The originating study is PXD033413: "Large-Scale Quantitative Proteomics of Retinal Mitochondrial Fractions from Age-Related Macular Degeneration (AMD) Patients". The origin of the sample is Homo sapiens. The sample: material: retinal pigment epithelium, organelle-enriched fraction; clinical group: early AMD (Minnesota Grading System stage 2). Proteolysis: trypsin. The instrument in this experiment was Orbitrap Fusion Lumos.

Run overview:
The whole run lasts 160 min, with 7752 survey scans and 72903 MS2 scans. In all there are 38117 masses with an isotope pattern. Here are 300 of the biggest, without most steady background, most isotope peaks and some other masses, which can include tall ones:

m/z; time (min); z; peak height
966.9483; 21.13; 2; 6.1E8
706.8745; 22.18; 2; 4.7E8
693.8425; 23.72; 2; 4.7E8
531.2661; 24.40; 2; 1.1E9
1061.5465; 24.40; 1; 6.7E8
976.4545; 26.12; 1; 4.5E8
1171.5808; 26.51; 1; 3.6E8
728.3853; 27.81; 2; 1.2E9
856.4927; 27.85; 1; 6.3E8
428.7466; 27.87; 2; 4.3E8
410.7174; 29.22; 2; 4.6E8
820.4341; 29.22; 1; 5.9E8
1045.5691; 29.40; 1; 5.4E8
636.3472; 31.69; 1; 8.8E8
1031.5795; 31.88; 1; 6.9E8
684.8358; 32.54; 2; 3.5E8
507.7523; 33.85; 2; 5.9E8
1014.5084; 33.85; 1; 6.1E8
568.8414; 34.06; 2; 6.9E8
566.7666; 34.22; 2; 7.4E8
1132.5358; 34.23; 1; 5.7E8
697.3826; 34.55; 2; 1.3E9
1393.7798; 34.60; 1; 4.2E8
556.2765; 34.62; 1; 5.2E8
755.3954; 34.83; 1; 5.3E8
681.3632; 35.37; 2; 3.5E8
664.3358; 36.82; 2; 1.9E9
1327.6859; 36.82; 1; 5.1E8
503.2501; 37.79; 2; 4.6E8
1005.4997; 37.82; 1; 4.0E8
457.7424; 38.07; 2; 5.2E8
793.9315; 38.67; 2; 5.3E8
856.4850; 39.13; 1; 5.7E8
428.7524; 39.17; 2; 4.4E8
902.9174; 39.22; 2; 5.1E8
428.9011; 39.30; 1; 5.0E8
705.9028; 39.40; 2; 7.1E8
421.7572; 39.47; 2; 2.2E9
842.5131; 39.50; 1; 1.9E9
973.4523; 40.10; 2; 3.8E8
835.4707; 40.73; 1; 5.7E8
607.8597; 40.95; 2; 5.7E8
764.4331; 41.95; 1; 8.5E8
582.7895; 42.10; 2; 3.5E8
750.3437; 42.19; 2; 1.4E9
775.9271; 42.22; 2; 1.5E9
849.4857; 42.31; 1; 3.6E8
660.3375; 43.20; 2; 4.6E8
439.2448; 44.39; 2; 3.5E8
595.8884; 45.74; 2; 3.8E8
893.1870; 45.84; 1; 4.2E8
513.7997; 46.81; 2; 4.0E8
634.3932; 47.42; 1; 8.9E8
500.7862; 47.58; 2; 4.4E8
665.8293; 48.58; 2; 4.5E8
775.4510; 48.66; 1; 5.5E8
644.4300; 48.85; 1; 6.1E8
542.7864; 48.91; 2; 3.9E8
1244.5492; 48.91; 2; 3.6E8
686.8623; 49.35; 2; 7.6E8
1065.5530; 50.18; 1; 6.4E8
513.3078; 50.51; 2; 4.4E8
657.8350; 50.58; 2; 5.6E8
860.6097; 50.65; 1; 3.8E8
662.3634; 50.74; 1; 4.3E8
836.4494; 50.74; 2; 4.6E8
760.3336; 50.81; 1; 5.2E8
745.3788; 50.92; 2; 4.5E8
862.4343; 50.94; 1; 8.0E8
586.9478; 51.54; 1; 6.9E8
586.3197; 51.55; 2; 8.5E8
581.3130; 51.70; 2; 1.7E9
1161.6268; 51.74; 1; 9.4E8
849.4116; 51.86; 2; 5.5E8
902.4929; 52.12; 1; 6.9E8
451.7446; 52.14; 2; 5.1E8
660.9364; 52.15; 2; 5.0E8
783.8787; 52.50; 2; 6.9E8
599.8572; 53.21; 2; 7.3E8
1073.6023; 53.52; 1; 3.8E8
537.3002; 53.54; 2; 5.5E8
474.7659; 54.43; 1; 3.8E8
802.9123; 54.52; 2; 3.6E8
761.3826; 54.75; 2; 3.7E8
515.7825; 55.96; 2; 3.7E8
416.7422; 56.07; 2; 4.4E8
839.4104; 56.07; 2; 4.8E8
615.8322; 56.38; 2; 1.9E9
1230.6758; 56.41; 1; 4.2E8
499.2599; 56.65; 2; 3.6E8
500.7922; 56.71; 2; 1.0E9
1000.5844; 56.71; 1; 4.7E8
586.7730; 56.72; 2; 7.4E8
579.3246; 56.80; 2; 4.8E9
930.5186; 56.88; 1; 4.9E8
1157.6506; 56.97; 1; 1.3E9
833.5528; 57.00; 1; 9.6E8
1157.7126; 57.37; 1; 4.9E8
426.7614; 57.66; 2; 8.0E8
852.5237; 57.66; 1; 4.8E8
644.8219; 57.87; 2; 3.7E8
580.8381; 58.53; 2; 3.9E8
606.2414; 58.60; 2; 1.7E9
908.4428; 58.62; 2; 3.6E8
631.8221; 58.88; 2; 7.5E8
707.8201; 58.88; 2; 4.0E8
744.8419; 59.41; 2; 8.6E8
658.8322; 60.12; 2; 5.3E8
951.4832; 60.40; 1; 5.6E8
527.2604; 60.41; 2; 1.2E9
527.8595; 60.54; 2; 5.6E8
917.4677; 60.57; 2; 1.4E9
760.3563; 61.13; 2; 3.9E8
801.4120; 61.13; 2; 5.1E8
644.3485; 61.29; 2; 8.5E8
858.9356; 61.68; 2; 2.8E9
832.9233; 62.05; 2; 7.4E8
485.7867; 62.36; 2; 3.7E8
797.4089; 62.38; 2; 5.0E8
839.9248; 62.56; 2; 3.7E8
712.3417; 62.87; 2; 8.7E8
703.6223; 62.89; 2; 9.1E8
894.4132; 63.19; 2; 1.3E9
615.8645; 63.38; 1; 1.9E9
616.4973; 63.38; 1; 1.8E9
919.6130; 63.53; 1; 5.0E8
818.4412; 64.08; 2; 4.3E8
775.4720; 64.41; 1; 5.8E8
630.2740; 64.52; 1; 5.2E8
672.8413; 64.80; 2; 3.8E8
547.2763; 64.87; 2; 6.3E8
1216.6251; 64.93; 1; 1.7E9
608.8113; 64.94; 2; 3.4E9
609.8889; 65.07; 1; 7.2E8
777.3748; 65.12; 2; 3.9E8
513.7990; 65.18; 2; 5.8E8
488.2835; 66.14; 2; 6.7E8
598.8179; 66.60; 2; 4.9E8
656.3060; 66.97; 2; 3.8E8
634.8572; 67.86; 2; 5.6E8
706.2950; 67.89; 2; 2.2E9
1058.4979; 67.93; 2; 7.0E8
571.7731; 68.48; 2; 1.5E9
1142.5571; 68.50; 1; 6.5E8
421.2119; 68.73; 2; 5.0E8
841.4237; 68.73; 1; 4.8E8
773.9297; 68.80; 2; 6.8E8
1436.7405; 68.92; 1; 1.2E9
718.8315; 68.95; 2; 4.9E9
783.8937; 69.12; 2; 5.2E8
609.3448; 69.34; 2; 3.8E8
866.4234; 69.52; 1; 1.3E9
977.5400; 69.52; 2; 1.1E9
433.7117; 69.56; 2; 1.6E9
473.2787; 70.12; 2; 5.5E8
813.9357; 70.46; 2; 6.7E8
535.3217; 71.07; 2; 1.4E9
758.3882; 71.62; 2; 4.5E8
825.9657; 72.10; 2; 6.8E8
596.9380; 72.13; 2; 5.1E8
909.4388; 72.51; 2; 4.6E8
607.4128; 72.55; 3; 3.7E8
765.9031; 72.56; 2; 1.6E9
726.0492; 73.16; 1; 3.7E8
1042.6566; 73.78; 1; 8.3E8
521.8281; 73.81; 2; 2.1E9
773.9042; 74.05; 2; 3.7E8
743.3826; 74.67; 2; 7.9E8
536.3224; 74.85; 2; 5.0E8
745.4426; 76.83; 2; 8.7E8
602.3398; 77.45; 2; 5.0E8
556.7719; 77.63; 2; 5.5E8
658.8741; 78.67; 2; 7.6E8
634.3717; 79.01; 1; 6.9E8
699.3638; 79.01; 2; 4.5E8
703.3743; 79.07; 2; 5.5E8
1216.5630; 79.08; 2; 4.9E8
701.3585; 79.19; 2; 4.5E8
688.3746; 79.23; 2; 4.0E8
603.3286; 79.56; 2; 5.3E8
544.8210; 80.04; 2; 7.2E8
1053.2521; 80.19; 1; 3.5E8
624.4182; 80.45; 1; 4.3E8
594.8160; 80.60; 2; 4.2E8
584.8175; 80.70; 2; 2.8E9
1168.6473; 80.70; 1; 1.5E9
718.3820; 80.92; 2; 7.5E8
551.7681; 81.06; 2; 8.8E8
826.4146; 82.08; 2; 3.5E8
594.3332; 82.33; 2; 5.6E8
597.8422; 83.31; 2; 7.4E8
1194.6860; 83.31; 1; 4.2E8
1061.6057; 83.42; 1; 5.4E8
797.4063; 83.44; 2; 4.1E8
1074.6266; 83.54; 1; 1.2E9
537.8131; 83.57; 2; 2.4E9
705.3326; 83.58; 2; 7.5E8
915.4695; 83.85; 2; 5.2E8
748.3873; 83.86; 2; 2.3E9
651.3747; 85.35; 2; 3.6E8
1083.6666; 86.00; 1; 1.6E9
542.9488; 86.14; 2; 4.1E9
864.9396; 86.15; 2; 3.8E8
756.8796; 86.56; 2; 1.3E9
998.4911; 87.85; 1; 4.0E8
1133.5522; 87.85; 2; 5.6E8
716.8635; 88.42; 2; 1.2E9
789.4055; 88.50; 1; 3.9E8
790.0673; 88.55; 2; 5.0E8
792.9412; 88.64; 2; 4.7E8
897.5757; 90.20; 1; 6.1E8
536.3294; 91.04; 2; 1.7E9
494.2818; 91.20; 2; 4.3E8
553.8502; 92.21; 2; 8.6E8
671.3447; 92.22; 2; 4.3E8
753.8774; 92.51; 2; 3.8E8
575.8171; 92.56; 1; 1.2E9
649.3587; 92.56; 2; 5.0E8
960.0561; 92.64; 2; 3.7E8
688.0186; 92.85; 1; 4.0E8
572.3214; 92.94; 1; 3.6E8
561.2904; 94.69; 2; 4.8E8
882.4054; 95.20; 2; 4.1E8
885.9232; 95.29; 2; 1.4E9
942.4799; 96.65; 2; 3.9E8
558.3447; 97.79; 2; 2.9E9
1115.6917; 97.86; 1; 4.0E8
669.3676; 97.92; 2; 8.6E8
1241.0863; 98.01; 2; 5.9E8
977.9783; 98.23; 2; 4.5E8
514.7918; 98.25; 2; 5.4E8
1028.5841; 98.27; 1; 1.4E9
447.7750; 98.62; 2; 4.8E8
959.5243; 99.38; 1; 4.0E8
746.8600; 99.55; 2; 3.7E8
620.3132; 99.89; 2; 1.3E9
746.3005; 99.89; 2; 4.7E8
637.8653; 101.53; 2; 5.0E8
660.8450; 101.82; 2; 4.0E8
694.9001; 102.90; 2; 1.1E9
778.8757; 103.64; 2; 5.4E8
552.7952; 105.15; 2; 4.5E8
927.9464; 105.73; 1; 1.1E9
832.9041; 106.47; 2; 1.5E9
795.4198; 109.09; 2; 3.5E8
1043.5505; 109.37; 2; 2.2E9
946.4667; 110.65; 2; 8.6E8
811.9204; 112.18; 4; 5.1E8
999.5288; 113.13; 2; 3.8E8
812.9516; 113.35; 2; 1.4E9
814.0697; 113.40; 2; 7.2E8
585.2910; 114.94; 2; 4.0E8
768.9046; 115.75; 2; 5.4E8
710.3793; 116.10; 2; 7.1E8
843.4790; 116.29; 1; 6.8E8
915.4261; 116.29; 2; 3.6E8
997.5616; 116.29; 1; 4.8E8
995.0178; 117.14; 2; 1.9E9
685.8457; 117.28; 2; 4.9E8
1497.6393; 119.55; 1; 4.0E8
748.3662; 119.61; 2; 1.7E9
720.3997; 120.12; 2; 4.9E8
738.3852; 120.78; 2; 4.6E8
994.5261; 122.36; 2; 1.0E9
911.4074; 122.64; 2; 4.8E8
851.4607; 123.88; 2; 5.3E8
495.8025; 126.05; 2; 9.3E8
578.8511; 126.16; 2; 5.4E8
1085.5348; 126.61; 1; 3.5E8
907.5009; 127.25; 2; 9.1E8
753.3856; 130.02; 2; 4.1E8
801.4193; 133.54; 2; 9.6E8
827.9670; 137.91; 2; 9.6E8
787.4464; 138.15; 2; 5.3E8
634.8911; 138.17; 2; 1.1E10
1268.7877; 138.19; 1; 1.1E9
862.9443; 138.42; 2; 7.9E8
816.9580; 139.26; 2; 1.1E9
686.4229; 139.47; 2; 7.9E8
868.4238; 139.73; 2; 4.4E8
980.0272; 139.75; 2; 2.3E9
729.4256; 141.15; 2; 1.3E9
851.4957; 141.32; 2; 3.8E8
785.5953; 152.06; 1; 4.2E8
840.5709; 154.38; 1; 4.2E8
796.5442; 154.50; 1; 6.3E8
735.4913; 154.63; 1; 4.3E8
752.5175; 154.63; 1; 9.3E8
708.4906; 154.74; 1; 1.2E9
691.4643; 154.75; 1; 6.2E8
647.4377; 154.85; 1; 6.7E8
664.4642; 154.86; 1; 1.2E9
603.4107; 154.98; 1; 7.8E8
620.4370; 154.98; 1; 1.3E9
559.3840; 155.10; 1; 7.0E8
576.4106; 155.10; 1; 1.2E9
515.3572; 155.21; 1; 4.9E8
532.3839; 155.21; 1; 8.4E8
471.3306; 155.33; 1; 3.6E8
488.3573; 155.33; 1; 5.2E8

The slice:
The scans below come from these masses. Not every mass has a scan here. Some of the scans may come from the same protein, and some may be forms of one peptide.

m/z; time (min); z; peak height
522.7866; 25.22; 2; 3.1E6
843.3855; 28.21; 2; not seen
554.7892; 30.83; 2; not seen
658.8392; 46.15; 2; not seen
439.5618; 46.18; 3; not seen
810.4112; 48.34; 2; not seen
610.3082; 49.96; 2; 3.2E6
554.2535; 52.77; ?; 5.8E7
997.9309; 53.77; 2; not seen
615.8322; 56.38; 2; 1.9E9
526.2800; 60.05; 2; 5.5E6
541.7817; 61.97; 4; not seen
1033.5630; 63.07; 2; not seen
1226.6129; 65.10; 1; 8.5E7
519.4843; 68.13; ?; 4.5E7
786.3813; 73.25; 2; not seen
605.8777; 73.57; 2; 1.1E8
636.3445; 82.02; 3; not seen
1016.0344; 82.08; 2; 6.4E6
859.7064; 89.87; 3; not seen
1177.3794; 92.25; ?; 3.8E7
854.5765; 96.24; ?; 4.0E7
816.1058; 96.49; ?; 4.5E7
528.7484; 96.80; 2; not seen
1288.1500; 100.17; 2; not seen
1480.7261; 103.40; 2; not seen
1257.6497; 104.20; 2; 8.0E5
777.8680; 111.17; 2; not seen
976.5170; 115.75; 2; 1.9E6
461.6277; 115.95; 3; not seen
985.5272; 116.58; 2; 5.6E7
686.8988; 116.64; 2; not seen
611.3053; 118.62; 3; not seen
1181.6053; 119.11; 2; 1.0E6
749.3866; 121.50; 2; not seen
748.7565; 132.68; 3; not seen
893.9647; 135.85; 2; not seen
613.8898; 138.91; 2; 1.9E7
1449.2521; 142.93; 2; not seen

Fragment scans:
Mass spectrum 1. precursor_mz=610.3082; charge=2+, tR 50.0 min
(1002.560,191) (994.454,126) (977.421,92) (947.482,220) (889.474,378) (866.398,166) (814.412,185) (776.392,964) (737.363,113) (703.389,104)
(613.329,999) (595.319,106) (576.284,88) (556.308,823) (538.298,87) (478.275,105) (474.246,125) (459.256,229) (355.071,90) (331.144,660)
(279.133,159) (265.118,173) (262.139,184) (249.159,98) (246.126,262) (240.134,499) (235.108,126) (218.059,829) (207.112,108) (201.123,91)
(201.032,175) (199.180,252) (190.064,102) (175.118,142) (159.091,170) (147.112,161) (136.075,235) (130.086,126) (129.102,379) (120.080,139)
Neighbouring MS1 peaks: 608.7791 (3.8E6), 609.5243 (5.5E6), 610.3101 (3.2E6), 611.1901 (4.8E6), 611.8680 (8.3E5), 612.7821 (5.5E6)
Likeliest peptide: GC[Carbamidomethyl]LLYGPPGTGK (99%)
Assignments:
* 147.11 = y1
* 459.26 = y5
* 556.31 = y6
* 613.33 = y7
* 776.39 = y8
* 889.47 = y9
* 1002.56 = y10
* 218.06 = b2
* 331.14 = b3
* 129.10 = y1-H2O
* 130.09 = y1-NH3
* 538.30 = y6-H2O
* 595.32 = y7-H2O
* 190.06 = a2
* 136.08 = imm. Y

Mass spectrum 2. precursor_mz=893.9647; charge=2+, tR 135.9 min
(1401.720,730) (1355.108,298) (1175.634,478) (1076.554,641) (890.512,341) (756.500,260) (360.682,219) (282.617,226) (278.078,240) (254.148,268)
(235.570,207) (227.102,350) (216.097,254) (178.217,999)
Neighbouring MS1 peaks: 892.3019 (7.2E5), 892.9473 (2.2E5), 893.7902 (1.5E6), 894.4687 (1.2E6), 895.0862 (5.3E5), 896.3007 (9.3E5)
Likeliest peptide: GLTNPEVDAGLLTDIMK (90%)
Assignments:
* 890.51 = y8
* 1076.55 = y10
* 1175.63 = y11
* 1401.72 = y13
* 254.15 = b3-H2O
* 216.10 = internal-TN
* 227.10 = internal-PE

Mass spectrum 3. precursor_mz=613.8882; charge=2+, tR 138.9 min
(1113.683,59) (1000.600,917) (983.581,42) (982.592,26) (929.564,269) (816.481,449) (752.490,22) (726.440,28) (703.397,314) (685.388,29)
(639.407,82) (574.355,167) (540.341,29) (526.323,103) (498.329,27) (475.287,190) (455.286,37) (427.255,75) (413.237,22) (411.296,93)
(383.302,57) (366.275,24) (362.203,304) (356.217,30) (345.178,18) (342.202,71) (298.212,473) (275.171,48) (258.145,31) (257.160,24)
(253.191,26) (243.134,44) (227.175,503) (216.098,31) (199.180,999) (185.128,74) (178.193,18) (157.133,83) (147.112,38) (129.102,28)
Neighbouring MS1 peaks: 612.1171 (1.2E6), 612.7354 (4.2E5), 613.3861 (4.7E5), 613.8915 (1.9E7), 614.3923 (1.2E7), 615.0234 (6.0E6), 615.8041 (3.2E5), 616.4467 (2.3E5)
Likeliest peptide: LIALLEVLSQK (99%)
Assignments:
* 147.11 = y1
* 275.17 = y2
* 362.20 = y3
* 475.29 = y4
* 574.36 = y5
* 703.40 = y6
* 816.48 = y7
* 929.56 = y8
* 1000.60 = y9
* 1113.68 = y10
* 227.18 = b2
* 298.21 = b3
* 411.30 = b4
* 752.49 = b7
* 129.10 = y1-H2O
* 257.16 = y2-H2O
* 258.15 = y2-NH3
* 345.18 = y3-NH3
* 685.39 = y6-H2O
* 982.59 = y9-H2O
* 983.58 = y9-NH3
* 199.18 = a2
* 383.30 = a4
* 157.13 = internal-IA-CO
* 185.13 = internal-IA
* 216.10 = internal-SQ
* 243.13 = internal-LE
* 342.20 = internal-LEV
* 356.22 = internal-LLE
* 427.26 = internal-ALLE
* 455.29 = internal-LLEV

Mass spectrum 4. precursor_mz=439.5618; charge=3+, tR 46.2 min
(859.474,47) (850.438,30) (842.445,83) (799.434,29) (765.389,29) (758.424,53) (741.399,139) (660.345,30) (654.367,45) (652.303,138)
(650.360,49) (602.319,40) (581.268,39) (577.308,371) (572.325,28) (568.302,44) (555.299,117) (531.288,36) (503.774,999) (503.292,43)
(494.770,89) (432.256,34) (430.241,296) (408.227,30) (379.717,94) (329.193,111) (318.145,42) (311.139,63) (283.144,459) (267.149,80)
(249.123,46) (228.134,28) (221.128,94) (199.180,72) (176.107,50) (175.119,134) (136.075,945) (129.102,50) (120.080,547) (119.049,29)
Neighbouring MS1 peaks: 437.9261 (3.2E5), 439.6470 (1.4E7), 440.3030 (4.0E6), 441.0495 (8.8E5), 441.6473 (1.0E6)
Likeliest peptide: YFFTSVSRPGR (99%)
Assignments:
* 175.12 = y1
* 329.19 = y3
* 572.33 = y5
* 758.42 = y7
* 379.72 = y7 2+
* 859.47 = y8
* 430.24 = y8 2+
* 503.77 = y9 2+
* 577.31 = y10 2+
* 311.14 = b2
* 555.30 = y5-NH3
* 654.37 = y6-NH3
* 741.40 = y7-NH3
* 842.45 = y8-NH3
* 494.77 = y9-H2O 2+
* 568.30 = y10-H2O 2+
* 283.14 = a2
* 221.13 = internal-FT-CO
* 249.12 = internal-FT
* 120.08 = imm. F
* 136.08 = imm. Y

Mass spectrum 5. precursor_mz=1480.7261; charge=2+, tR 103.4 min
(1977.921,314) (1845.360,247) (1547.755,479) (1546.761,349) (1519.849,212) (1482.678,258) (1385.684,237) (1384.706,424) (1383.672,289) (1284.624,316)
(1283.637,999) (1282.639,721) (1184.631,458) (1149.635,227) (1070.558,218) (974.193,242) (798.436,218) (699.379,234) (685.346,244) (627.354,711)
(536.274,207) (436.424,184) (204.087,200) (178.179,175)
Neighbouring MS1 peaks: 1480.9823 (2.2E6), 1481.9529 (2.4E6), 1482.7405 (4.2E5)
Likeliest peptide: VSQQELLSVDESVYTPDSDVAAPQINR (90%)
Assignments:
* 627.35 = y5
* 1070.56 = y10
* 1282.64 = y12
* 1383.67 = y13
* 1546.76 = y14
* 685.35 = b6
* 798.44 = b7
* 1977.92 = b18
* 1283.64 = y12 isotope
* 1547.76 = y14 isotope

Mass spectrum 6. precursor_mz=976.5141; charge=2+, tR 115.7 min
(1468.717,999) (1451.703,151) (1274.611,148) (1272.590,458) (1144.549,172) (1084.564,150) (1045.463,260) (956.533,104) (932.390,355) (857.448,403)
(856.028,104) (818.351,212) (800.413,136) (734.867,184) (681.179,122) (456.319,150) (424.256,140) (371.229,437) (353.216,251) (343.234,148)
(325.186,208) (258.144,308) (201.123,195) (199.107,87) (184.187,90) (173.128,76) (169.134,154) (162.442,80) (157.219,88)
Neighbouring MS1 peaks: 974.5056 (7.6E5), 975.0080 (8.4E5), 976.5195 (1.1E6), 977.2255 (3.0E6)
Likeliest peptide: ISLGLPVGAVINC[Carbamidomethyl]AD[Dehydrated]NTGAK (25%); else ISLGLPVGAVINC[Carbamidomethyl]ADNT[Dehydrated]GAK (10%)
The fragments leave the site open.
Assignments under the best match:
* 818.35 = y8
* 932.39 = y9
* 1045.46 = y10
* 1144.55 = y11
* 1272.59 = y13
* 1468.72 = y15
* 734.87 = y15 2+
* 201.12 = b2
* 371.23 = b4
* 258.14 = y3-NH3
* 1451.70 = y15-NH3
* 353.22 = b4-H2O
* 173.13 = a2
* 343.23 = a4
* 325.19 = internal-PVGA
* 424.26 = internal-PVGAV

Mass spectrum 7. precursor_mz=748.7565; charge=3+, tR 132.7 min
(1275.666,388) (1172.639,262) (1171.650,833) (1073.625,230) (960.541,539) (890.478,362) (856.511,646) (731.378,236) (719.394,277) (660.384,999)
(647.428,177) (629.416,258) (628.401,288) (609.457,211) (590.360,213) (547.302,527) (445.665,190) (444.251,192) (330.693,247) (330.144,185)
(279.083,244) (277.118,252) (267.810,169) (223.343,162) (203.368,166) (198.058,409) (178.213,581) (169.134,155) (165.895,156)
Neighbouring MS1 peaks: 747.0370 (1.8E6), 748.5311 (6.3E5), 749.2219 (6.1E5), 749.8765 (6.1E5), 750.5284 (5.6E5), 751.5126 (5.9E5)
Likeliest peptide: RYNIIPVLSDILQESVKEK (90%)
Assignments:
* 590.36 = y5
* 719.39 = y6
* 960.54 = y8
* 1073.63 = y9
* 1275.67 = y11
* 547.30 = b4
* 660.38 = b5
* 330.69 = b5 2+
* 856.51 = b7
* 1171.65 = b10

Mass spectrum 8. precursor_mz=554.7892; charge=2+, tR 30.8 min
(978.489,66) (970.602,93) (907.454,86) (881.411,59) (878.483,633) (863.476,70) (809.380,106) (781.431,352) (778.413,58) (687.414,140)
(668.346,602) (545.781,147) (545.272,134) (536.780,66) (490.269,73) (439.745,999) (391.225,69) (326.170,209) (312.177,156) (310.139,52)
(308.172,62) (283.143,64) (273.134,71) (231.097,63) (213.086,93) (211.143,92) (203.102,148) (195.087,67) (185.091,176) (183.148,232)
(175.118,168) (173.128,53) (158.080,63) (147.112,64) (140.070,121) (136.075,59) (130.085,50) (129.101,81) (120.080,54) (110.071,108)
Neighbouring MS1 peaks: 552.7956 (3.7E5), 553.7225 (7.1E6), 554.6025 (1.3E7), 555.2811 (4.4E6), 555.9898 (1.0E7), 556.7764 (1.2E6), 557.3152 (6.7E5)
Likeliest peptide: ETPLDLQHR (99%)
Assignments:
* 175.12 = y1
* 312.18 = y2
* 668.35 = y5
* 781.43 = y6
* 878.48 = y7
* 439.75 = y7 2+
* 490.27 = y8 2+
* 231.10 = b2
* 213.09 = b2-H2O
* 310.14 = b3-H2O
* 203.10 = a2
* 545.78 = parent-H2O 2+
* 183.15 = internal-PL-CO
* 211.14 = internal-PL
* 326.17 = internal-PLD
* 110.07 = imm. H

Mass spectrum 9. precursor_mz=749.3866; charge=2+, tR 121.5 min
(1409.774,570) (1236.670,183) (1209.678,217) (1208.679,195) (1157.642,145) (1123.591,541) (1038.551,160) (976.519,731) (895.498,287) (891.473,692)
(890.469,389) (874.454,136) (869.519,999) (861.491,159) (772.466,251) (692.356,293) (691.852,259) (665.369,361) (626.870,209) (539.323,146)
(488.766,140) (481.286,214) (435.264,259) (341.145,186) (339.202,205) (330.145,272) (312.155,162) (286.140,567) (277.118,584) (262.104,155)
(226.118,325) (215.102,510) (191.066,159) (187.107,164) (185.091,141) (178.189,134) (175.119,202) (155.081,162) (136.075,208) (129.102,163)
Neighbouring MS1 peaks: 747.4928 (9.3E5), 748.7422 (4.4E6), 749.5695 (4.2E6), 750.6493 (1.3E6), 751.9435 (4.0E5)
Likeliest peptide: GRPGLPSPVDFLAGD (99%)
Assignments:
* 191.07 = y2
* 262.10 = y3
* 481.29 = b5
* 665.37 = b7
* 861.49 = b9
* 976.52 = b10
* 488.77 = b10 2+
* 1123.59 = b11
* 1236.67 = b12
* 1208.68 = a12
* 312.16 = internal-PVD
* 1209.68 = a12 isotope

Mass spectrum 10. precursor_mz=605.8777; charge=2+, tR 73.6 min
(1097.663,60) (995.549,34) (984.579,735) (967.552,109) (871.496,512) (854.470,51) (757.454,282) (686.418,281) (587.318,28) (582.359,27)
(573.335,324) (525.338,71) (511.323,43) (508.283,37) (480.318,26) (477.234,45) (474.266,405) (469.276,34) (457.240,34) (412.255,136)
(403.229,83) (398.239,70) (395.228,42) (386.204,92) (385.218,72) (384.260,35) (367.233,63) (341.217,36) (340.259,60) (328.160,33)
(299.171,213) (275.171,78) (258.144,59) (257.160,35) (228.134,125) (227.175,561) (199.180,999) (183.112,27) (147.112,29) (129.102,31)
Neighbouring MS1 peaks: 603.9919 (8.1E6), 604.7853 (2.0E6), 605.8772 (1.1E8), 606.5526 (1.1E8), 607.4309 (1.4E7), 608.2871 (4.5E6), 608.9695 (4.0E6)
Likeliest peptide: IILNALVAQQK (99%)
Assignments:
* 147.11 = y1
* 275.17 = y2
* 403.23 = y3
* 474.27 = y4
* 573.34 = y5
* 686.42 = y6
* 757.45 = y7
* 871.50 = y8
* 984.58 = y9
* 1097.66 = y10
* 227.18 = b2
* 340.26 = b3
* 525.34 = b5
* 129.10 = y1-H2O
* 257.16 = y2-H2O
* 258.14 = y2-NH3
* 385.22 = y3-H2O
* 386.20 = y3-NH3
* 457.24 = y4-NH3
* 854.47 = y8-NH3
* 967.55 = y9-NH3
* 199.18 = a2
* 228.13 = internal-LN
* 299.17 = internal-LNA
* 328.16 = internal-AQQ
* 341.22 = internal-ILN
* 398.24 = internal-NALV
* 412.26 = internal-ILNA

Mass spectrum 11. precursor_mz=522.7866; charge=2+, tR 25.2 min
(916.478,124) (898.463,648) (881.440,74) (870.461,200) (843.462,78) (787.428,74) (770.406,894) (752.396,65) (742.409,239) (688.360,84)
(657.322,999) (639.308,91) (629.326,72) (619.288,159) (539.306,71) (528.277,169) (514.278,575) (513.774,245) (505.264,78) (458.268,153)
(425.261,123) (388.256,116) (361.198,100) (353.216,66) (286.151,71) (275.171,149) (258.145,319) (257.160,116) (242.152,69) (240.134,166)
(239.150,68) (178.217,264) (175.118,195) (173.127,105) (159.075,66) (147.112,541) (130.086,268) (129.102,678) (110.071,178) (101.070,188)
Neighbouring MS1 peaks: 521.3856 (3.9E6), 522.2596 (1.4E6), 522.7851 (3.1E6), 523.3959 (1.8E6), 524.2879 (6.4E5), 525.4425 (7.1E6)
Likeliest peptide: KELSPGSAQK (90%); else ERELELQK (5%)
The fragments do not clearly separate these candidates.
Assignments under the best match:
* 147.11 = y1
* 275.17 = y2
* 787.43 = y8
* 916.48 = y9
* 258.15 = b2
* 458.27 = b4
* 770.41 = b8
* 898.46 = b9
* 129.10 = y1-H2O
* 130.09 = y1-NH3
* 257.16 = y2-H2O
* 657.32 = y7-NH3
* 240.13 = b2-H2O
* 353.22 = b3-H2O
* 752.40 = b8-H2O
* 881.44 = b9-NH3
* 742.41 = a8
* 513.77 = parent-H2O 2+
* 514.28 = parent-NH3 2+
* 159.08 = internal-SA
* 101.07 = imm. Q

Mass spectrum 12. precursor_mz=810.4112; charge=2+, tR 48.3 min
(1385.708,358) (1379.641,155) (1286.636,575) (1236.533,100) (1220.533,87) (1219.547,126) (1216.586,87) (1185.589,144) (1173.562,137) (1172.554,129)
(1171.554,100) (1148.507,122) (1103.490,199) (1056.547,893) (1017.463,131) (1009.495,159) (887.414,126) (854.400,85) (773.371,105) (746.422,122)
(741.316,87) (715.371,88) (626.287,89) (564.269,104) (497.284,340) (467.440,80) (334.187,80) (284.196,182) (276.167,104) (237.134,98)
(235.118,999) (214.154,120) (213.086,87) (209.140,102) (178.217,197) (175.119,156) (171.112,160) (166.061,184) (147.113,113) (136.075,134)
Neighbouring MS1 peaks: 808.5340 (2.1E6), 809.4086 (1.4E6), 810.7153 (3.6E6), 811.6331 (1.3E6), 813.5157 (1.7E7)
Likeliest peptide: PHVTEPLMGGVPETR (99%)
Assignments:
* 175.12 = y1
* 276.17 = y2
* 715.37 = y7
* 1056.55 = y10
* 1185.59 = y11
* 1286.64 = y12
* 1385.71 = y13
* 235.12 = b2
* 334.19 = b3
* 209.14 = internal-HV-CO
* 237.13 = internal-HV

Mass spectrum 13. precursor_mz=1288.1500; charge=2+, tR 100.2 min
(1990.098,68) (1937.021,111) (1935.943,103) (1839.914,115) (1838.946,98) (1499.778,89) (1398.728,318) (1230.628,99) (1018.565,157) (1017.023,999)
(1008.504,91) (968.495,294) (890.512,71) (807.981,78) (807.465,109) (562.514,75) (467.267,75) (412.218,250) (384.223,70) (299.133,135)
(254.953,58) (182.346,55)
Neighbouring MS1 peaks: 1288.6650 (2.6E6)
Likeliest peptide: PSNLMPPPNQTPAPDQPFALSTVR (90%)
Assignments:
* 890.51 = y8
* 1018.57 = y9
* 1398.73 = y13
* 1499.78 = y14
* 1838.95 = y17
* 968.50 = y18 2+
* 1017.02 = y19 2+
* 299.13 = b3
* 412.22 = b4
* 1008.50 = y19-NH3 2+
* 384.22 = a4

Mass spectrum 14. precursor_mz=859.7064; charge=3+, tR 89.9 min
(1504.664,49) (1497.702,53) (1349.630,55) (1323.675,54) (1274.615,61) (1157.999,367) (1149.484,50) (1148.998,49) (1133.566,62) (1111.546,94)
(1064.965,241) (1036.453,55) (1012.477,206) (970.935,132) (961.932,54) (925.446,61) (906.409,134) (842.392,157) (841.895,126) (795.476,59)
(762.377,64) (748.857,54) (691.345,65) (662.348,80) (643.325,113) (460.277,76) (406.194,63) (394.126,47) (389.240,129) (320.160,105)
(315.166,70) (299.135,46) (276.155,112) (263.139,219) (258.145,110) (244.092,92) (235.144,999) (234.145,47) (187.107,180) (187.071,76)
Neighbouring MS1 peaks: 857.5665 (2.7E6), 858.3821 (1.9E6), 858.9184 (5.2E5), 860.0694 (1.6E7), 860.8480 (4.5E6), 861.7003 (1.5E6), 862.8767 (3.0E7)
Likeliest peptide: YVGEGMEEGEFSEAREDMAALEK (99%)
Assignments:
* 276.16 = y2
* 389.24 = y3
* 460.28 = y4
* 662.35 = y6
* 1133.57 = y10
* 1349.63 = y12
* 748.86 = y13 2+
* 841.90 = y15 2+
* 970.94 = y17 2+
* 1036.45 = y18 2+
* 1064.97 = y19 2+
* 1158.00 = y21 2+
* 263.14 = b2
* 320.16 = b3
* 258.15 = y2-H2O
* 961.93 = y17-H2O 2+
* 1149.00 = y21-H2O 2+
* 1149.48 = y21-NH3 2+
* 235.14 = a2
* 187.07 = internal-GE
* 244.09 = internal-GEG
* 842.39 = y15 2+ isotope

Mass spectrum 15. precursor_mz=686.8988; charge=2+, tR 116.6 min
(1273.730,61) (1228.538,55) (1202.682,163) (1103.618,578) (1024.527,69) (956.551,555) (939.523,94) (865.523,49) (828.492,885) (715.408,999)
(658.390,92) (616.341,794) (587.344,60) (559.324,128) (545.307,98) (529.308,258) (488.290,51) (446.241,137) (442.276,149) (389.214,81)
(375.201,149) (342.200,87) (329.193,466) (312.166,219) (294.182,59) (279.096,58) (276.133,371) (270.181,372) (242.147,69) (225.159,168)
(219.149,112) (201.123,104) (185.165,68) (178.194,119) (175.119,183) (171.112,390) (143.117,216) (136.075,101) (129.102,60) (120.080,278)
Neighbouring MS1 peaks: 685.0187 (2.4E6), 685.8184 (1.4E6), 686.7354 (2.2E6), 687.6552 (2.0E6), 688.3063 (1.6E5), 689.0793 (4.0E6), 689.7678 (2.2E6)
Likeliest peptide: VAVFQLVSSLPGR (99%)
Assignments:
* 175.12 = y1
* 329.19 = y3
* 442.28 = y4
* 529.31 = y5
* 616.34 = y6
* 715.41 = y7
* 828.49 = y8
* 956.55 = y9
* 1103.62 = y10
* 1202.68 = y11
* 1273.73 = y12
* 171.11 = b2
* 270.18 = b3
* 545.31 = b5
* 658.39 = b6
* 312.17 = y3-NH3
* 939.52 = y9-NH3
* 143.12 = a2
* 201.12 = internal-SL
* 242.15 = internal-QL
* 276.13 = internal-FQ
* 375.20 = internal-VFQ
* 446.24 = internal-AVFQ
* 120.08 = imm. F

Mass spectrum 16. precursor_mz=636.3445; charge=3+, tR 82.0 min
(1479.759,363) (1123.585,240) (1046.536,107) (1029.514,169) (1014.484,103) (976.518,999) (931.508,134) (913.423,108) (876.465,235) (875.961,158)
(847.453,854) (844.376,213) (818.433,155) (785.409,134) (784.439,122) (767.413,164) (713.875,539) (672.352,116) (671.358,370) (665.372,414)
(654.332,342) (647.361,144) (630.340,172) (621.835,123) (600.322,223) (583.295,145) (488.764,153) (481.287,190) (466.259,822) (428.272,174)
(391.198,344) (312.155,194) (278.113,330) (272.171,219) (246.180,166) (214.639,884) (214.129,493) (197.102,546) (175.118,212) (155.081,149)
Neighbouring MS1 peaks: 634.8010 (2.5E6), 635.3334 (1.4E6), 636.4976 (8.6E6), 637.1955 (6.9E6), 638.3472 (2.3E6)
Against scan 9, the neutral mass is about 409.25 Da heavier. Recurring here: that scan's b5, b7, b10, b10 2+ and b11. Moved by the same mass: that scan's y2 to 600.32 (y5 here), y3 to 671.36 (y6 here).
Likeliest peptide: GRPGLPSPVDFLAGDRPR (99%)
Assignments:
* 175.12 = y1
* 272.17 = y2
* 428.27 = y3
* 214.64 = y3 2+
* 600.32 = y5
* 671.36 = y6
* 784.44 = y7
* 931.51 = y8
* 466.26 = y8 2+
* 1046.54 = y9
* 621.84 = y11 2+
* 713.88 = y13 2+
* 847.45 = y16 2+
* 214.13 = b2
* 481.29 = b5
* 665.37 = b7
* 976.52 = b10
* 488.76 = b10 2+
* 1123.59 = b11
* 1479.76 = b15
* 818.43 = b16 2+
* 583.30 = y5-NH3
* 654.33 = y6-NH3
* 767.41 = y7-NH3
* 1029.51 = y9-NH3
* 197.10 = b2-NH3
* 647.36 = b7-H2O
* 630.34 = parent-H2O 3+
* 155.08 = internal-PG
* 312.16 = internal-PVD

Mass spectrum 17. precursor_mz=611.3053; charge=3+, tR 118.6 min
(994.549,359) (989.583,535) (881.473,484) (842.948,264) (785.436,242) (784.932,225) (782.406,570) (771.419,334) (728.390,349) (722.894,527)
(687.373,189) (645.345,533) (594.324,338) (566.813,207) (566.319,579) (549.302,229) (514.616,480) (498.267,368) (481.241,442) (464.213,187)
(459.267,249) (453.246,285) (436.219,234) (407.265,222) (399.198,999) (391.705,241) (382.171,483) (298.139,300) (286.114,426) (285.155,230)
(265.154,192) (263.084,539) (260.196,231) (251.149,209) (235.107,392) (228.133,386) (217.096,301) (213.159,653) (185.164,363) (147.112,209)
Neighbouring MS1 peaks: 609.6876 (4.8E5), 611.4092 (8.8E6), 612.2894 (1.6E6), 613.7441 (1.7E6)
Likeliest peptide: C[Pyro-carbamidomethyl]FPAELHLVHWNAVR (75%)
Assignments:
* 459.27 = y4
* 645.35 = y5
* 782.41 = y6
* 391.71 = y6 2+
* 881.47 = y7
* 994.55 = y8
* 687.37 = y11 2+
* 722.89 = y12 2+
* 771.42 = y13 2+
* 514.62 = y13 3+
* 263.08 = a2
* 285.16 = internal-NAV
* 298.14 = internal-PAE

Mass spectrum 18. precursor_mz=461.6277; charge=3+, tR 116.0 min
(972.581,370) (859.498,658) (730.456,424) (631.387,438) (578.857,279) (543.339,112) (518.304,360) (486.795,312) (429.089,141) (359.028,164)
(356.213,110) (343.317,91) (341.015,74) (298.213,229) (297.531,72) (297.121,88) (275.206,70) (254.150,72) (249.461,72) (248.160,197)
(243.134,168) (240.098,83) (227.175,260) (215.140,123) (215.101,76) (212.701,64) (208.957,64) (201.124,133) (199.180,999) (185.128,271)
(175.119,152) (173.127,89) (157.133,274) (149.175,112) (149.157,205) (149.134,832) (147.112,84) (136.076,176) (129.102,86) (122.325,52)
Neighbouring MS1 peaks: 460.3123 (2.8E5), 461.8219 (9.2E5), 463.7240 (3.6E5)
Against scan 3, this peptide measures about 156.10 Da heavier. The peaks in common include scan 3's b2 and b3. Shifted by that mass: that scan's y3 to 518.30 (y4 here), y4 to 631.39 (y5 here), y5 to 730.46 (y6 here), y6 to 859.50 (y7 here), y7 to 972.58 (y8 here).
Likeliest peptide: LIALLEVLSQKR (99%)
Assignments:
* 175.12 = y1
* 518.30 = y4
* 631.39 = y5
* 730.46 = y6
* 859.50 = y7
* 972.58 = y8
* 486.80 = y8 2+
* 543.34 = y9 2+
* 578.86 = y10 2+
* 227.18 = b2
* 298.21 = b3
* 199.18 = a2
* 157.13 = internal-IA-CO
* 173.13 = internal-LS-CO
* 185.13 = internal-IA
* 201.12 = internal-LS
* 215.14 = internal-LE-CO
* 243.13 = internal-LE

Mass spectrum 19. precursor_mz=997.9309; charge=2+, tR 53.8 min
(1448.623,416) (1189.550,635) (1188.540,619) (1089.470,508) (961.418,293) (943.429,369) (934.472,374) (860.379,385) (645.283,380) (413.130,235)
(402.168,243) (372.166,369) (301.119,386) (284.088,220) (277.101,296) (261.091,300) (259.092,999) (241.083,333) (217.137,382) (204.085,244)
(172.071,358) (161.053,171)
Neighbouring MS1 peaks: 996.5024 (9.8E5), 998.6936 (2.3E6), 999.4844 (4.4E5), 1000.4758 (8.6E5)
Likeliest peptide: YHALC[Carbamidomethyl]SQTQVMEVGNEE (99%)
Assignments:
* 277.10 = y2
* 372.17 = b3
* 645.28 = b5
* 860.38 = b7
* 961.42 = b8
* 1089.47 = b9
* 1188.54 = b10
* 1448.62 = b12
* 259.09 = y2-H2O
* 172.07 = internal-GN
* 261.09 = internal-ME
* 1189.55 = b10 isotope

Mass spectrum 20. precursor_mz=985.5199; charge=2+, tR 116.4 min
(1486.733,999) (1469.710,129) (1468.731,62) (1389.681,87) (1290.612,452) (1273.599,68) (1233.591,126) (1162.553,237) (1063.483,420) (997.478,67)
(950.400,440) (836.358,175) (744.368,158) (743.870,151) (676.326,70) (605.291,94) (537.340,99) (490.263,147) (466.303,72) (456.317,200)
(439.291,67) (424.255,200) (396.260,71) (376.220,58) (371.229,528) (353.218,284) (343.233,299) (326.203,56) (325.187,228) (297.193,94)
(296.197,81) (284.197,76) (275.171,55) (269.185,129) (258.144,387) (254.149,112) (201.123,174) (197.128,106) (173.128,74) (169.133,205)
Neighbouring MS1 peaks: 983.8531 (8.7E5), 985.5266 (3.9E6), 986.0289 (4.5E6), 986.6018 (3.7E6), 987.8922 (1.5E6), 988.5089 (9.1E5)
Likeliest peptide: ISLGLPVGAVINC[Carbamidomethyl]ADNTGAK (99%)
Assignments:
* 275.17 = y3
* 376.22 = y4
* 490.26 = y5
* 605.29 = y6
* 676.33 = y7
* 836.36 = y8
* 950.40 = y9
* 1063.48 = y10
* 1162.55 = y11
* 1233.59 = y12
* 1290.61 = y13
* 1389.68 = y14
* 1486.73 = y15
* 743.87 = y15 2+
* 201.12 = b2
* 371.23 = b4
* 258.14 = y3-NH3
* 1468.73 = y15-H2O
* 1469.71 = y15-NH3
* 296.20 = b3-H2O
* 353.22 = b4-H2O
* 466.30 = b5-H2O
* 173.13 = a2
* 343.23 = a4
* 169.13 = internal-PV-CO
* 197.13 = internal-PV
* 254.15 = internal-PVG
* 284.20 = internal-LGL
* 325.19 = internal-PVGA
* 424.26 = internal-PVGAV
* 537.34 = internal-PVGAVI
* 744.37 = y15 2+ isotope

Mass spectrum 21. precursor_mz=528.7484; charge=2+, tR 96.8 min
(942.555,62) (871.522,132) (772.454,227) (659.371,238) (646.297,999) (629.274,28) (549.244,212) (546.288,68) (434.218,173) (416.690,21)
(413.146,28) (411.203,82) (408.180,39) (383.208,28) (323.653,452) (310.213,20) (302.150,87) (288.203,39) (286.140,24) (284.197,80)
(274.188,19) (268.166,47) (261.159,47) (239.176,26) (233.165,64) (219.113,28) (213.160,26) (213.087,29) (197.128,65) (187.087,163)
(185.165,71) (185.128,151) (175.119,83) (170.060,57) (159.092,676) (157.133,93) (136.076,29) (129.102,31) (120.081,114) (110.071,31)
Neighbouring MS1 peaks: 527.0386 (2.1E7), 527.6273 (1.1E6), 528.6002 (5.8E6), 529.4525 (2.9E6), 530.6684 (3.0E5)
Likeliest peptide: [Gln->pyro-Glu]-QLWPDC[Carbamidomethyl]VR (99%)
Assignments:
* 175.12 = y1
* 274.19 = y2
* 434.22 = y3
* 549.24 = y4
* 646.30 = y5
* 323.65 = y5 2+
* 416.69 = y6 2+
* 411.20 = b3
* 629.27 = y5-NH3
* 408.18 = y6-NH3 2+
* 197.13 = a2
* 383.21 = a3
* 213.09 = internal-PD
* 159.09 = imm. W
Probable co-eluting peptide: LAVILEELR/2 at m/z 528.33, with b2 185.13, b3 284.20, y2 288.20, y4 546.29, y5 659.37, y6 772.45, y7 871.52, y8 942.56

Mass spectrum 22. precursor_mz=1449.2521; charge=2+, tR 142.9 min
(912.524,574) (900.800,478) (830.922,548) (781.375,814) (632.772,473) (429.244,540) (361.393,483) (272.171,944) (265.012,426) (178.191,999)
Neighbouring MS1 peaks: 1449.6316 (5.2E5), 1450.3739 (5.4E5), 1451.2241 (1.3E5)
Likeliest peptide: IEVSQSHPAMTAFC[Carbamidomethyl]SLLLQAQSLLPR (60%)
Assignments:
* 272.17 = y2
* 912.52 = y8
* 781.38 = b7

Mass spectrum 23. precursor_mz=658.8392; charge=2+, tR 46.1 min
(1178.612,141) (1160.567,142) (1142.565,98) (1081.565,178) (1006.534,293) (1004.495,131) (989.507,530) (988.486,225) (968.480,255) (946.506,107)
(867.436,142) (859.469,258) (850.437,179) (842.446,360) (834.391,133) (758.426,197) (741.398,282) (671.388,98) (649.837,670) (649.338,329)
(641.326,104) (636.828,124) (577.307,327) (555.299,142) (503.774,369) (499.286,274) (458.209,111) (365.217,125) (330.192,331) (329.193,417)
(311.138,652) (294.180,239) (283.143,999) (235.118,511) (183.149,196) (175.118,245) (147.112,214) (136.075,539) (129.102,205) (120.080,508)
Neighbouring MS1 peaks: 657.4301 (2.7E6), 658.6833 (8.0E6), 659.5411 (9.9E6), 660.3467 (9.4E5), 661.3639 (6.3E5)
The same neutral mass as scan 4, in a different charge state and at about the same time. Recurring here: that scan's b2, y1, y3, y7, y8, y9 2+ and y10 2+.
Likeliest peptide: YFFTSVSRPGR (99%)
Assignments:
* 175.12 = y1
* 329.19 = y3
* 671.39 = y6
* 758.43 = y7
* 859.47 = y8
* 1006.53 = y9
* 503.77 = y9 2+
* 577.31 = y10 2+
* 311.14 = b2
* 458.21 = b3
* 988.49 = b8
* 1142.57 = b10
* 555.30 = y5-NH3
* 741.40 = y7-NH3
* 842.45 = y8-NH3
* 989.51 = y9-NH3
* 283.14 = a2
* 649.84 = parent-H2O 2+
* 120.08 = imm. F
* 136.08 = imm. Y
Probable co-eluting peptide: HPLTGGGMTVAFK/2 at m/z 658.34, with y1 147.11, b2 235.12, y2 294.18, y3 365.22, y9 867.44, y10 968.48, y11 1081.57

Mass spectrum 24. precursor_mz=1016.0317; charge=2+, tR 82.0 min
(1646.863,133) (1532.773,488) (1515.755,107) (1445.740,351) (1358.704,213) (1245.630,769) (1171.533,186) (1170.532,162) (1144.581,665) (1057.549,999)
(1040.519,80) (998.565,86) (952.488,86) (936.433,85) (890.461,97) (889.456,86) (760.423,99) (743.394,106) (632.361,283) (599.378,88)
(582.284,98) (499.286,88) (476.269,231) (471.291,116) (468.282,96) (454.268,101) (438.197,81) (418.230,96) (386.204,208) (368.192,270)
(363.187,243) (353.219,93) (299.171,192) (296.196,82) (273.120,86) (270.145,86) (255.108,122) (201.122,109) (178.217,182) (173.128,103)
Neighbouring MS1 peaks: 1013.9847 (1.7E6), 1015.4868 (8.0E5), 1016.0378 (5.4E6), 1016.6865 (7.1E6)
Likeliest peptide: IGQSLSSLTSPAEQGVLSEK (99%)
Assignments:
* 363.19 = y3
* 476.27 = y4
* 632.36 = y6
* 760.42 = y7
* 889.46 = y8
* 1057.55 = y10
* 1144.58 = y11
* 1245.63 = y12
* 1358.70 = y13
* 1445.74 = y14
* 1532.77 = y15
* 299.17 = b3
* 386.20 = b4
* 499.29 = b5
* 743.39 = y7-NH3
* 1040.52 = y10-NH3
* 1515.76 = y15-NH3
* 368.19 = b4-H2O
* 471.29 = a5
* 173.13 = internal-SL-CO
* 201.12 = internal-SL
* 255.11 = internal-GQS-H2O
* 273.12 = internal-GQS
* 582.28 = internal-PAEQGV
* 890.46 = y8 isotope

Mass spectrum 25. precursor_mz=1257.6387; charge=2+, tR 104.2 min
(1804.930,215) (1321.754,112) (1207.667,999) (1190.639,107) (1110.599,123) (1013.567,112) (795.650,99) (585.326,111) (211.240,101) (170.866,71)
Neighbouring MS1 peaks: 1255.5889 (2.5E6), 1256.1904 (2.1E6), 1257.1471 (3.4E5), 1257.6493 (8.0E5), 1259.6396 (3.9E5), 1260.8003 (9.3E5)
Likeliest peptide: SSSLNSTDSGSGLLPPGLQATPELGK selected as M+1 (60%)
Assignments:
* 1013.57 = y10
* 1110.60 = y11
* 1207.67 = y12
* 1190.64 = y12-NH3

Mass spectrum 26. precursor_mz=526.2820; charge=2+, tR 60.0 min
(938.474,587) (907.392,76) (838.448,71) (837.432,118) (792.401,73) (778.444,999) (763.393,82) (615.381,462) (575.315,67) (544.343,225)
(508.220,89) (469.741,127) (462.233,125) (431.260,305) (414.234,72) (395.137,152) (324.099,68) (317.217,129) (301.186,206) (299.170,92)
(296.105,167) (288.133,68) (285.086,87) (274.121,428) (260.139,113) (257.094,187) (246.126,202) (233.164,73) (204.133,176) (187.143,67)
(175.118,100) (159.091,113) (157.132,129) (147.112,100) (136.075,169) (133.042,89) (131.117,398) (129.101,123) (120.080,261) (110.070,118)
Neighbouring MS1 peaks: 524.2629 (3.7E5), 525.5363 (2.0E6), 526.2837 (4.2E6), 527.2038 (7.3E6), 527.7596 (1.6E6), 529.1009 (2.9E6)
Likeliest peptide: IC[Carbamidomethyl]YAINLGK (99%)
Assignments:
* 147.11 = y1
* 204.13 = y2
* 317.22 = y3
* 431.26 = y4
* 544.34 = y5
* 615.38 = y6
* 778.44 = y7
* 938.47 = y8
* 469.74 = y8 2+
* 274.12 = b2
* 508.22 = b4
* 129.10 = y1-H2O
* 414.23 = y4-NH3
* 246.13 = a2
* 296.11 = internal-C[Carbamidomethyl]Y-CO
* 299.17 = internal-AIN
* 324.10 = internal-C[Carbamidomethyl]Y
* 395.14 = internal-C[Carbamidomethyl]YA
* 462.23 = internal-YAIN
* 133.04 = imm. C(cam)
* 136.08 = imm. Y

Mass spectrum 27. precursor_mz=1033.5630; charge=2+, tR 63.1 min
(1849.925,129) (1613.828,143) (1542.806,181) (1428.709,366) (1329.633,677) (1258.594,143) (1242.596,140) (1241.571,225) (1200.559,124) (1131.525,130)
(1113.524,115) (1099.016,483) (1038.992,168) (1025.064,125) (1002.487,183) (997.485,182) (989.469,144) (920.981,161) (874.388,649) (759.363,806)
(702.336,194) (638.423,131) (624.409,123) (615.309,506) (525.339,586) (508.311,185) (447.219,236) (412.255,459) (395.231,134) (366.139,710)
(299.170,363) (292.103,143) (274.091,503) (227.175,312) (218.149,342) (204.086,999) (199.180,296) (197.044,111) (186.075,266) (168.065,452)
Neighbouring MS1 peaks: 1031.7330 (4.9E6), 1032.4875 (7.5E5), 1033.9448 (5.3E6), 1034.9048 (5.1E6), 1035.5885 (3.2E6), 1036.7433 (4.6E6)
Against scan 10, the neutral mass is about 855.37 Da heavier. Recurring here: scan 10's b2 and b5. Shifted by that mass: that scan's y1 to 1002.49 (y11 here), y3 to 1258.59 (y13 here), y4 to 1329.63 (y14 here), y5 to 1428.71 (y15 here).
Likeliest peptide: IILNALVAQQKN[Deamidated]GSPAGGDAK (99%)
Assignments:
* 218.15 = y2
* 447.22 = y5
* 615.31 = y7
* 702.34 = y8
* 759.36 = y9
* 874.39 = y10
* 1002.49 = y11
* 1258.59 = y13
* 1329.63 = y14
* 1428.71 = y15
* 227.18 = b2
* 525.34 = b5
* 638.42 = b6
* 1113.52 = y12-NH3
* 1241.57 = y13-NH3
* 508.31 = b5-NH3
* 199.18 = a2
* 299.17 = internal-LNA
* 412.26 = internal-ILNA

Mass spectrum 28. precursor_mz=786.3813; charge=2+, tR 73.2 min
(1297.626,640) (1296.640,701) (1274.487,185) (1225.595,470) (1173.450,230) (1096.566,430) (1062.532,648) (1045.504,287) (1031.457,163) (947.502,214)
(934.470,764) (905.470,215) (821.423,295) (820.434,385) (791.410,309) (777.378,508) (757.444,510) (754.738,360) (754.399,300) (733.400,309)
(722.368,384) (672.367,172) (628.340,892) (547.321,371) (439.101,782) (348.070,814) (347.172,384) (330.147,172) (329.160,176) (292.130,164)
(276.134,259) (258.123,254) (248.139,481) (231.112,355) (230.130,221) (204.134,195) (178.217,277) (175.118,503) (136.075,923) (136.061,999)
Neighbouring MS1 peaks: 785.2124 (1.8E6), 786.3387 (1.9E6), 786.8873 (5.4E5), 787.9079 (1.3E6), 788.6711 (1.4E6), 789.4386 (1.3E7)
Likeliest peptide: QFAYQNSWGLTTR (99%)
Assignments:
* 175.12 = y1
* 547.32 = y5
* 733.40 = y6
* 820.43 = y7
* 934.47 = y8
* 1062.53 = y9
* 1225.60 = y10
* 1296.64 = y11
* 276.13 = b2
* 347.17 = b3
* 1045.50 = y9-NH3
* 258.12 = b2-H2O
* 329.16 = b3-H2O
* 330.15 = b3-NH3
* 248.14 = a2
* 777.38 = parent-H2O 2+
* 292.13 = internal-YQ
* 136.08 = imm. Y

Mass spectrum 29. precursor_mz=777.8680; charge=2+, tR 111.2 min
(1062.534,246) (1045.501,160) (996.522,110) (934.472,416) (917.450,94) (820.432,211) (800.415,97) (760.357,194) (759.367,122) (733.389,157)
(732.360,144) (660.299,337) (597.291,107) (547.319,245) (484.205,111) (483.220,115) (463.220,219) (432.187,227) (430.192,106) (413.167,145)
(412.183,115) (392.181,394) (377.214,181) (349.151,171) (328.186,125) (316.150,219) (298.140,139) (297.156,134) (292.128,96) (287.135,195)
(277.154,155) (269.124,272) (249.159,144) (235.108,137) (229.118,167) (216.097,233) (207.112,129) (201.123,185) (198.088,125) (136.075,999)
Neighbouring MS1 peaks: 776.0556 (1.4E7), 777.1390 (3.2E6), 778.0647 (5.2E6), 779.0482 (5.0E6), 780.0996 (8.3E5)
Against scan 28, the neutral mass is about 17.03 Da lighter. The peaks in common include that scan's y5, y7, y8 and y9.
Likeliest peptide: [Gln->pyro-Glu]-QFAYQNSWGLTTR (99%)
Assignments:
* 377.21 = y3
* 547.32 = y5
* 820.43 = y7
* 934.47 = y8
* 1062.53 = y9
* 917.45 = y8-NH3
* 1045.50 = y9-NH3
* 136.08 = imm. Y

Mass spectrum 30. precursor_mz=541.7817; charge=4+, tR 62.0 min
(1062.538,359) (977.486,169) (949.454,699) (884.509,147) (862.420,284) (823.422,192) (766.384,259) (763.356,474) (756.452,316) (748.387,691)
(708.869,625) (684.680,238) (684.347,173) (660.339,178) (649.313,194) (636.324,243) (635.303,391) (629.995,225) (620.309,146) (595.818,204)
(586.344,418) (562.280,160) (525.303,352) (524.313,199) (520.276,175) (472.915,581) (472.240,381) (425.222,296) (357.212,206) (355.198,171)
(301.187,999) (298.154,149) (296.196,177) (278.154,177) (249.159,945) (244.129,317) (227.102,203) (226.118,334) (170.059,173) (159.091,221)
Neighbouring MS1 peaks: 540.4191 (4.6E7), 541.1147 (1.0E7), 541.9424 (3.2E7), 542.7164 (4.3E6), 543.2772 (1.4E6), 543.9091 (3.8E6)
Likeliest peptide: LYDKIDPEKLSVNSHFMK (99%)
Assignments:
* 278.15 = y2
* 425.22 = y3
* 562.28 = y4
* 649.31 = y5
* 763.36 = y6
* 862.42 = y7
* 949.45 = y8
* 1062.54 = y9
* 595.82 = y10 2+
* 660.34 = y11 2+
* 708.87 = y12 2+
* 472.92 = y12 3+
* 766.38 = y13 2+
* 630.00 = y16 3+
* 684.35 = y17 3+
* 520.28 = b4
* 748.39 = b6
* 249.16 = a2
* 227.10 = internal-PE
* 244.13 = internal-DK
* 355.20 = internal-PEK
* 357.21 = internal-DKI
* 472.24 = internal-DKID
* 684.68 = y17 3+ isotope

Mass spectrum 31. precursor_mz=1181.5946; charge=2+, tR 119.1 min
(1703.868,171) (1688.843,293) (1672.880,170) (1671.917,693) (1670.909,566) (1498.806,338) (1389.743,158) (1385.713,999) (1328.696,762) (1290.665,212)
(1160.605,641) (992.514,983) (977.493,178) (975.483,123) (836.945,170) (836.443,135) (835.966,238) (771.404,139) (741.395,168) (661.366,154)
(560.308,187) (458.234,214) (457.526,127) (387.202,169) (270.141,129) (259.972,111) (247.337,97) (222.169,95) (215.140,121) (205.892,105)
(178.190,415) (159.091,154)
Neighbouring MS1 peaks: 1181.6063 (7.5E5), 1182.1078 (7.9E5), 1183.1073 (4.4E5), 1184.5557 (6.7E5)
Likeliest peptide: unknown

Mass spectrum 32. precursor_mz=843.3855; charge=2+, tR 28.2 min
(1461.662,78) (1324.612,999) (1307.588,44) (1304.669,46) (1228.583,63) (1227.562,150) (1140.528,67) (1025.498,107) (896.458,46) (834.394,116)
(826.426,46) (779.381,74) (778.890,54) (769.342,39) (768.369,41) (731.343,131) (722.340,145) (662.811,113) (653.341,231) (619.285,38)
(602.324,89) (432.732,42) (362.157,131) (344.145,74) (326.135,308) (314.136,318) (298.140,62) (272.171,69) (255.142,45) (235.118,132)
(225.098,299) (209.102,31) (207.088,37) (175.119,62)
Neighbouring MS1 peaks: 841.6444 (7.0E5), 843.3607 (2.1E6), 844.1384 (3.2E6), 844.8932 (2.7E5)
Likeliest peptide: HSHPSDEKDFSFPR (99%)
Assignments:
* 175.12 = y1
* 272.17 = y2
* 653.34 = y5
* 768.37 = y6
* 896.46 = y7
* 1025.50 = y8
* 1140.53 = y9
* 1227.56 = y10
* 1324.61 = y11
* 662.81 = y11 2+
* 1461.66 = y12
* 731.34 = y12 2+
* 225.10 = b2
* 362.16 = b3
* 255.14 = y2-NH3
* 1307.59 = y11-NH3
* 722.34 = y12-H2O 2+
* 207.09 = b2-H2O
* 344.15 = b3-H2O
* 235.12 = internal-HP

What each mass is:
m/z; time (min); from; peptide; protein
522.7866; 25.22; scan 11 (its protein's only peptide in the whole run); KELSPGSAQK; ARHGAP44 (rests on one peptide)
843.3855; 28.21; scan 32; HSHPSDEKDFSFPR; SLC4A2
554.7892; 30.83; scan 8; ETPLDLQHR; ALG1
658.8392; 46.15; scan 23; YFFTSVSRPGR; HLA-A
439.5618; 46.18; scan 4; YFFTSVSRPGR; HLA-A
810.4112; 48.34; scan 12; PHVTEPLMGGVPETR; SLC4A2
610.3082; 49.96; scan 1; GC[Carbamidomethyl]LLYGPPGTGK; PSMC6
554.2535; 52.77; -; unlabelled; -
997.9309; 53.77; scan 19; YHALC[Carbamidomethyl]SQTQVMEVGNEE; ACP6
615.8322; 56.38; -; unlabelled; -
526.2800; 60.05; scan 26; IC[Carbamidomethyl]YAINLGK; APPL2
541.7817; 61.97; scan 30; LYDKIDPEKLSVNSHFMK; NDUFAB1
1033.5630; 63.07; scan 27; IILNALVAQQKN[Deamidated]GSPAGGDAK; LPGAT1
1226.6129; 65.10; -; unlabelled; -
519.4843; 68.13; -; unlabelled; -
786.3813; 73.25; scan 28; QFAYQNSWGLTTR; EPRS1
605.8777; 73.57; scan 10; IILNALVAQQK; LPGAT1
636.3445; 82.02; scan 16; GRPGLPSPVDFLAGDRPR; STRA6
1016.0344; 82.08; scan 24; IGQSLSSLTSPAEQGVLSEK; MACF1 (or a close relative)
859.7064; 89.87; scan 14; YVGEGMEEGEFSEAREDMAALEK; TUBA1B (or a close relative)
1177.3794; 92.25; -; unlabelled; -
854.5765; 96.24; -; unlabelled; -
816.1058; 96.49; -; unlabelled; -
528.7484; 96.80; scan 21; [Gln->pyro-Glu]-QLWPDC[Carbamidomethyl]VR; STRA6
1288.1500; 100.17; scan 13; PSNLMPPPNQTPAPDQPFALSTVR; HCCS
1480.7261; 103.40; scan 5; VSQQELLSVDESVYTPDSDVAAPQINR; APPL2
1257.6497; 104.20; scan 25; SSSLNSTDSGSGLLPPGLQATPELGK selected as M+1 (uncertain); TECPR2, if the peptide is right
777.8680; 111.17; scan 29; [Gln->pyro-Glu]-QFAYQNSWGLTTR; EPRS1
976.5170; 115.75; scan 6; ISLGLPVGAVINC[Carbamidomethyl]AD[Dehydrated]NTGAK (only a guess); RPL23, if the peptide is right
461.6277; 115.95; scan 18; LIALLEVLSQKR; FLNB (or a close relative)
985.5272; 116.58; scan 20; ISLGLPVGAVINC[Carbamidomethyl]ADNTGAK; RPL23
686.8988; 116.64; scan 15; VAVFQLVSSLPGR; TECPR2
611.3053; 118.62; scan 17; C[Pyro-carbamidomethyl]FPAELHLVHWNAVR (uncertain); CA5B, if the peptide is right
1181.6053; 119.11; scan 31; unlabelled; -
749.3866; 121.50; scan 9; GRPGLPSPVDFLAGD; STRA6
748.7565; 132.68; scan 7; RYNIIPVLSDILQESVKEK; ATP6V1H
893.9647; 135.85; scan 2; GLTNPEVDAGLLTDIMK; ZFYVE26
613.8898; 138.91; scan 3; LIALLEVLSQK; FLNB (or a close relative)
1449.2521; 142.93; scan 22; IEVSQSHPAMTAFC[Carbamidomethyl]SLLLQAQSLLPR (uncertain); STRA6, if the peptide is right

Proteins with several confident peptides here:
- Scans 3 and 18: 2 peptides of Filamin-B (FLNB, O75369). These scans cover residues 50-61 of its 2602 residues. Each could also come from a close relative.
- Scans 5 and 26: 2 peptides of DCC-interacting protein 13-beta (APPL2, Q8NEU8). These scans cover residues 249-275 and 605-613 of its 664 residues.
- Scans 9, 16 and 21: 3 peptides of Receptor for retinol uptake STRA6 (STRA6, Q9BX79). These scans cover residues 75-100 of its 667 residues. Scan 22 may belong here too.
- Scans 10 and 27: 2 peptides of Acyl-CoA:lysophosphatidylglycerol acyltransferase 1 (LPGAT1, Q92604). These scans cover residues 220-240 of its 370 residues.
- Scans 12 and 32: 2 peptides of Anion exchange protein 2 (SLC4A2, P04920). These scans cover residues 427-440 and 463-477 of its 1241 residues.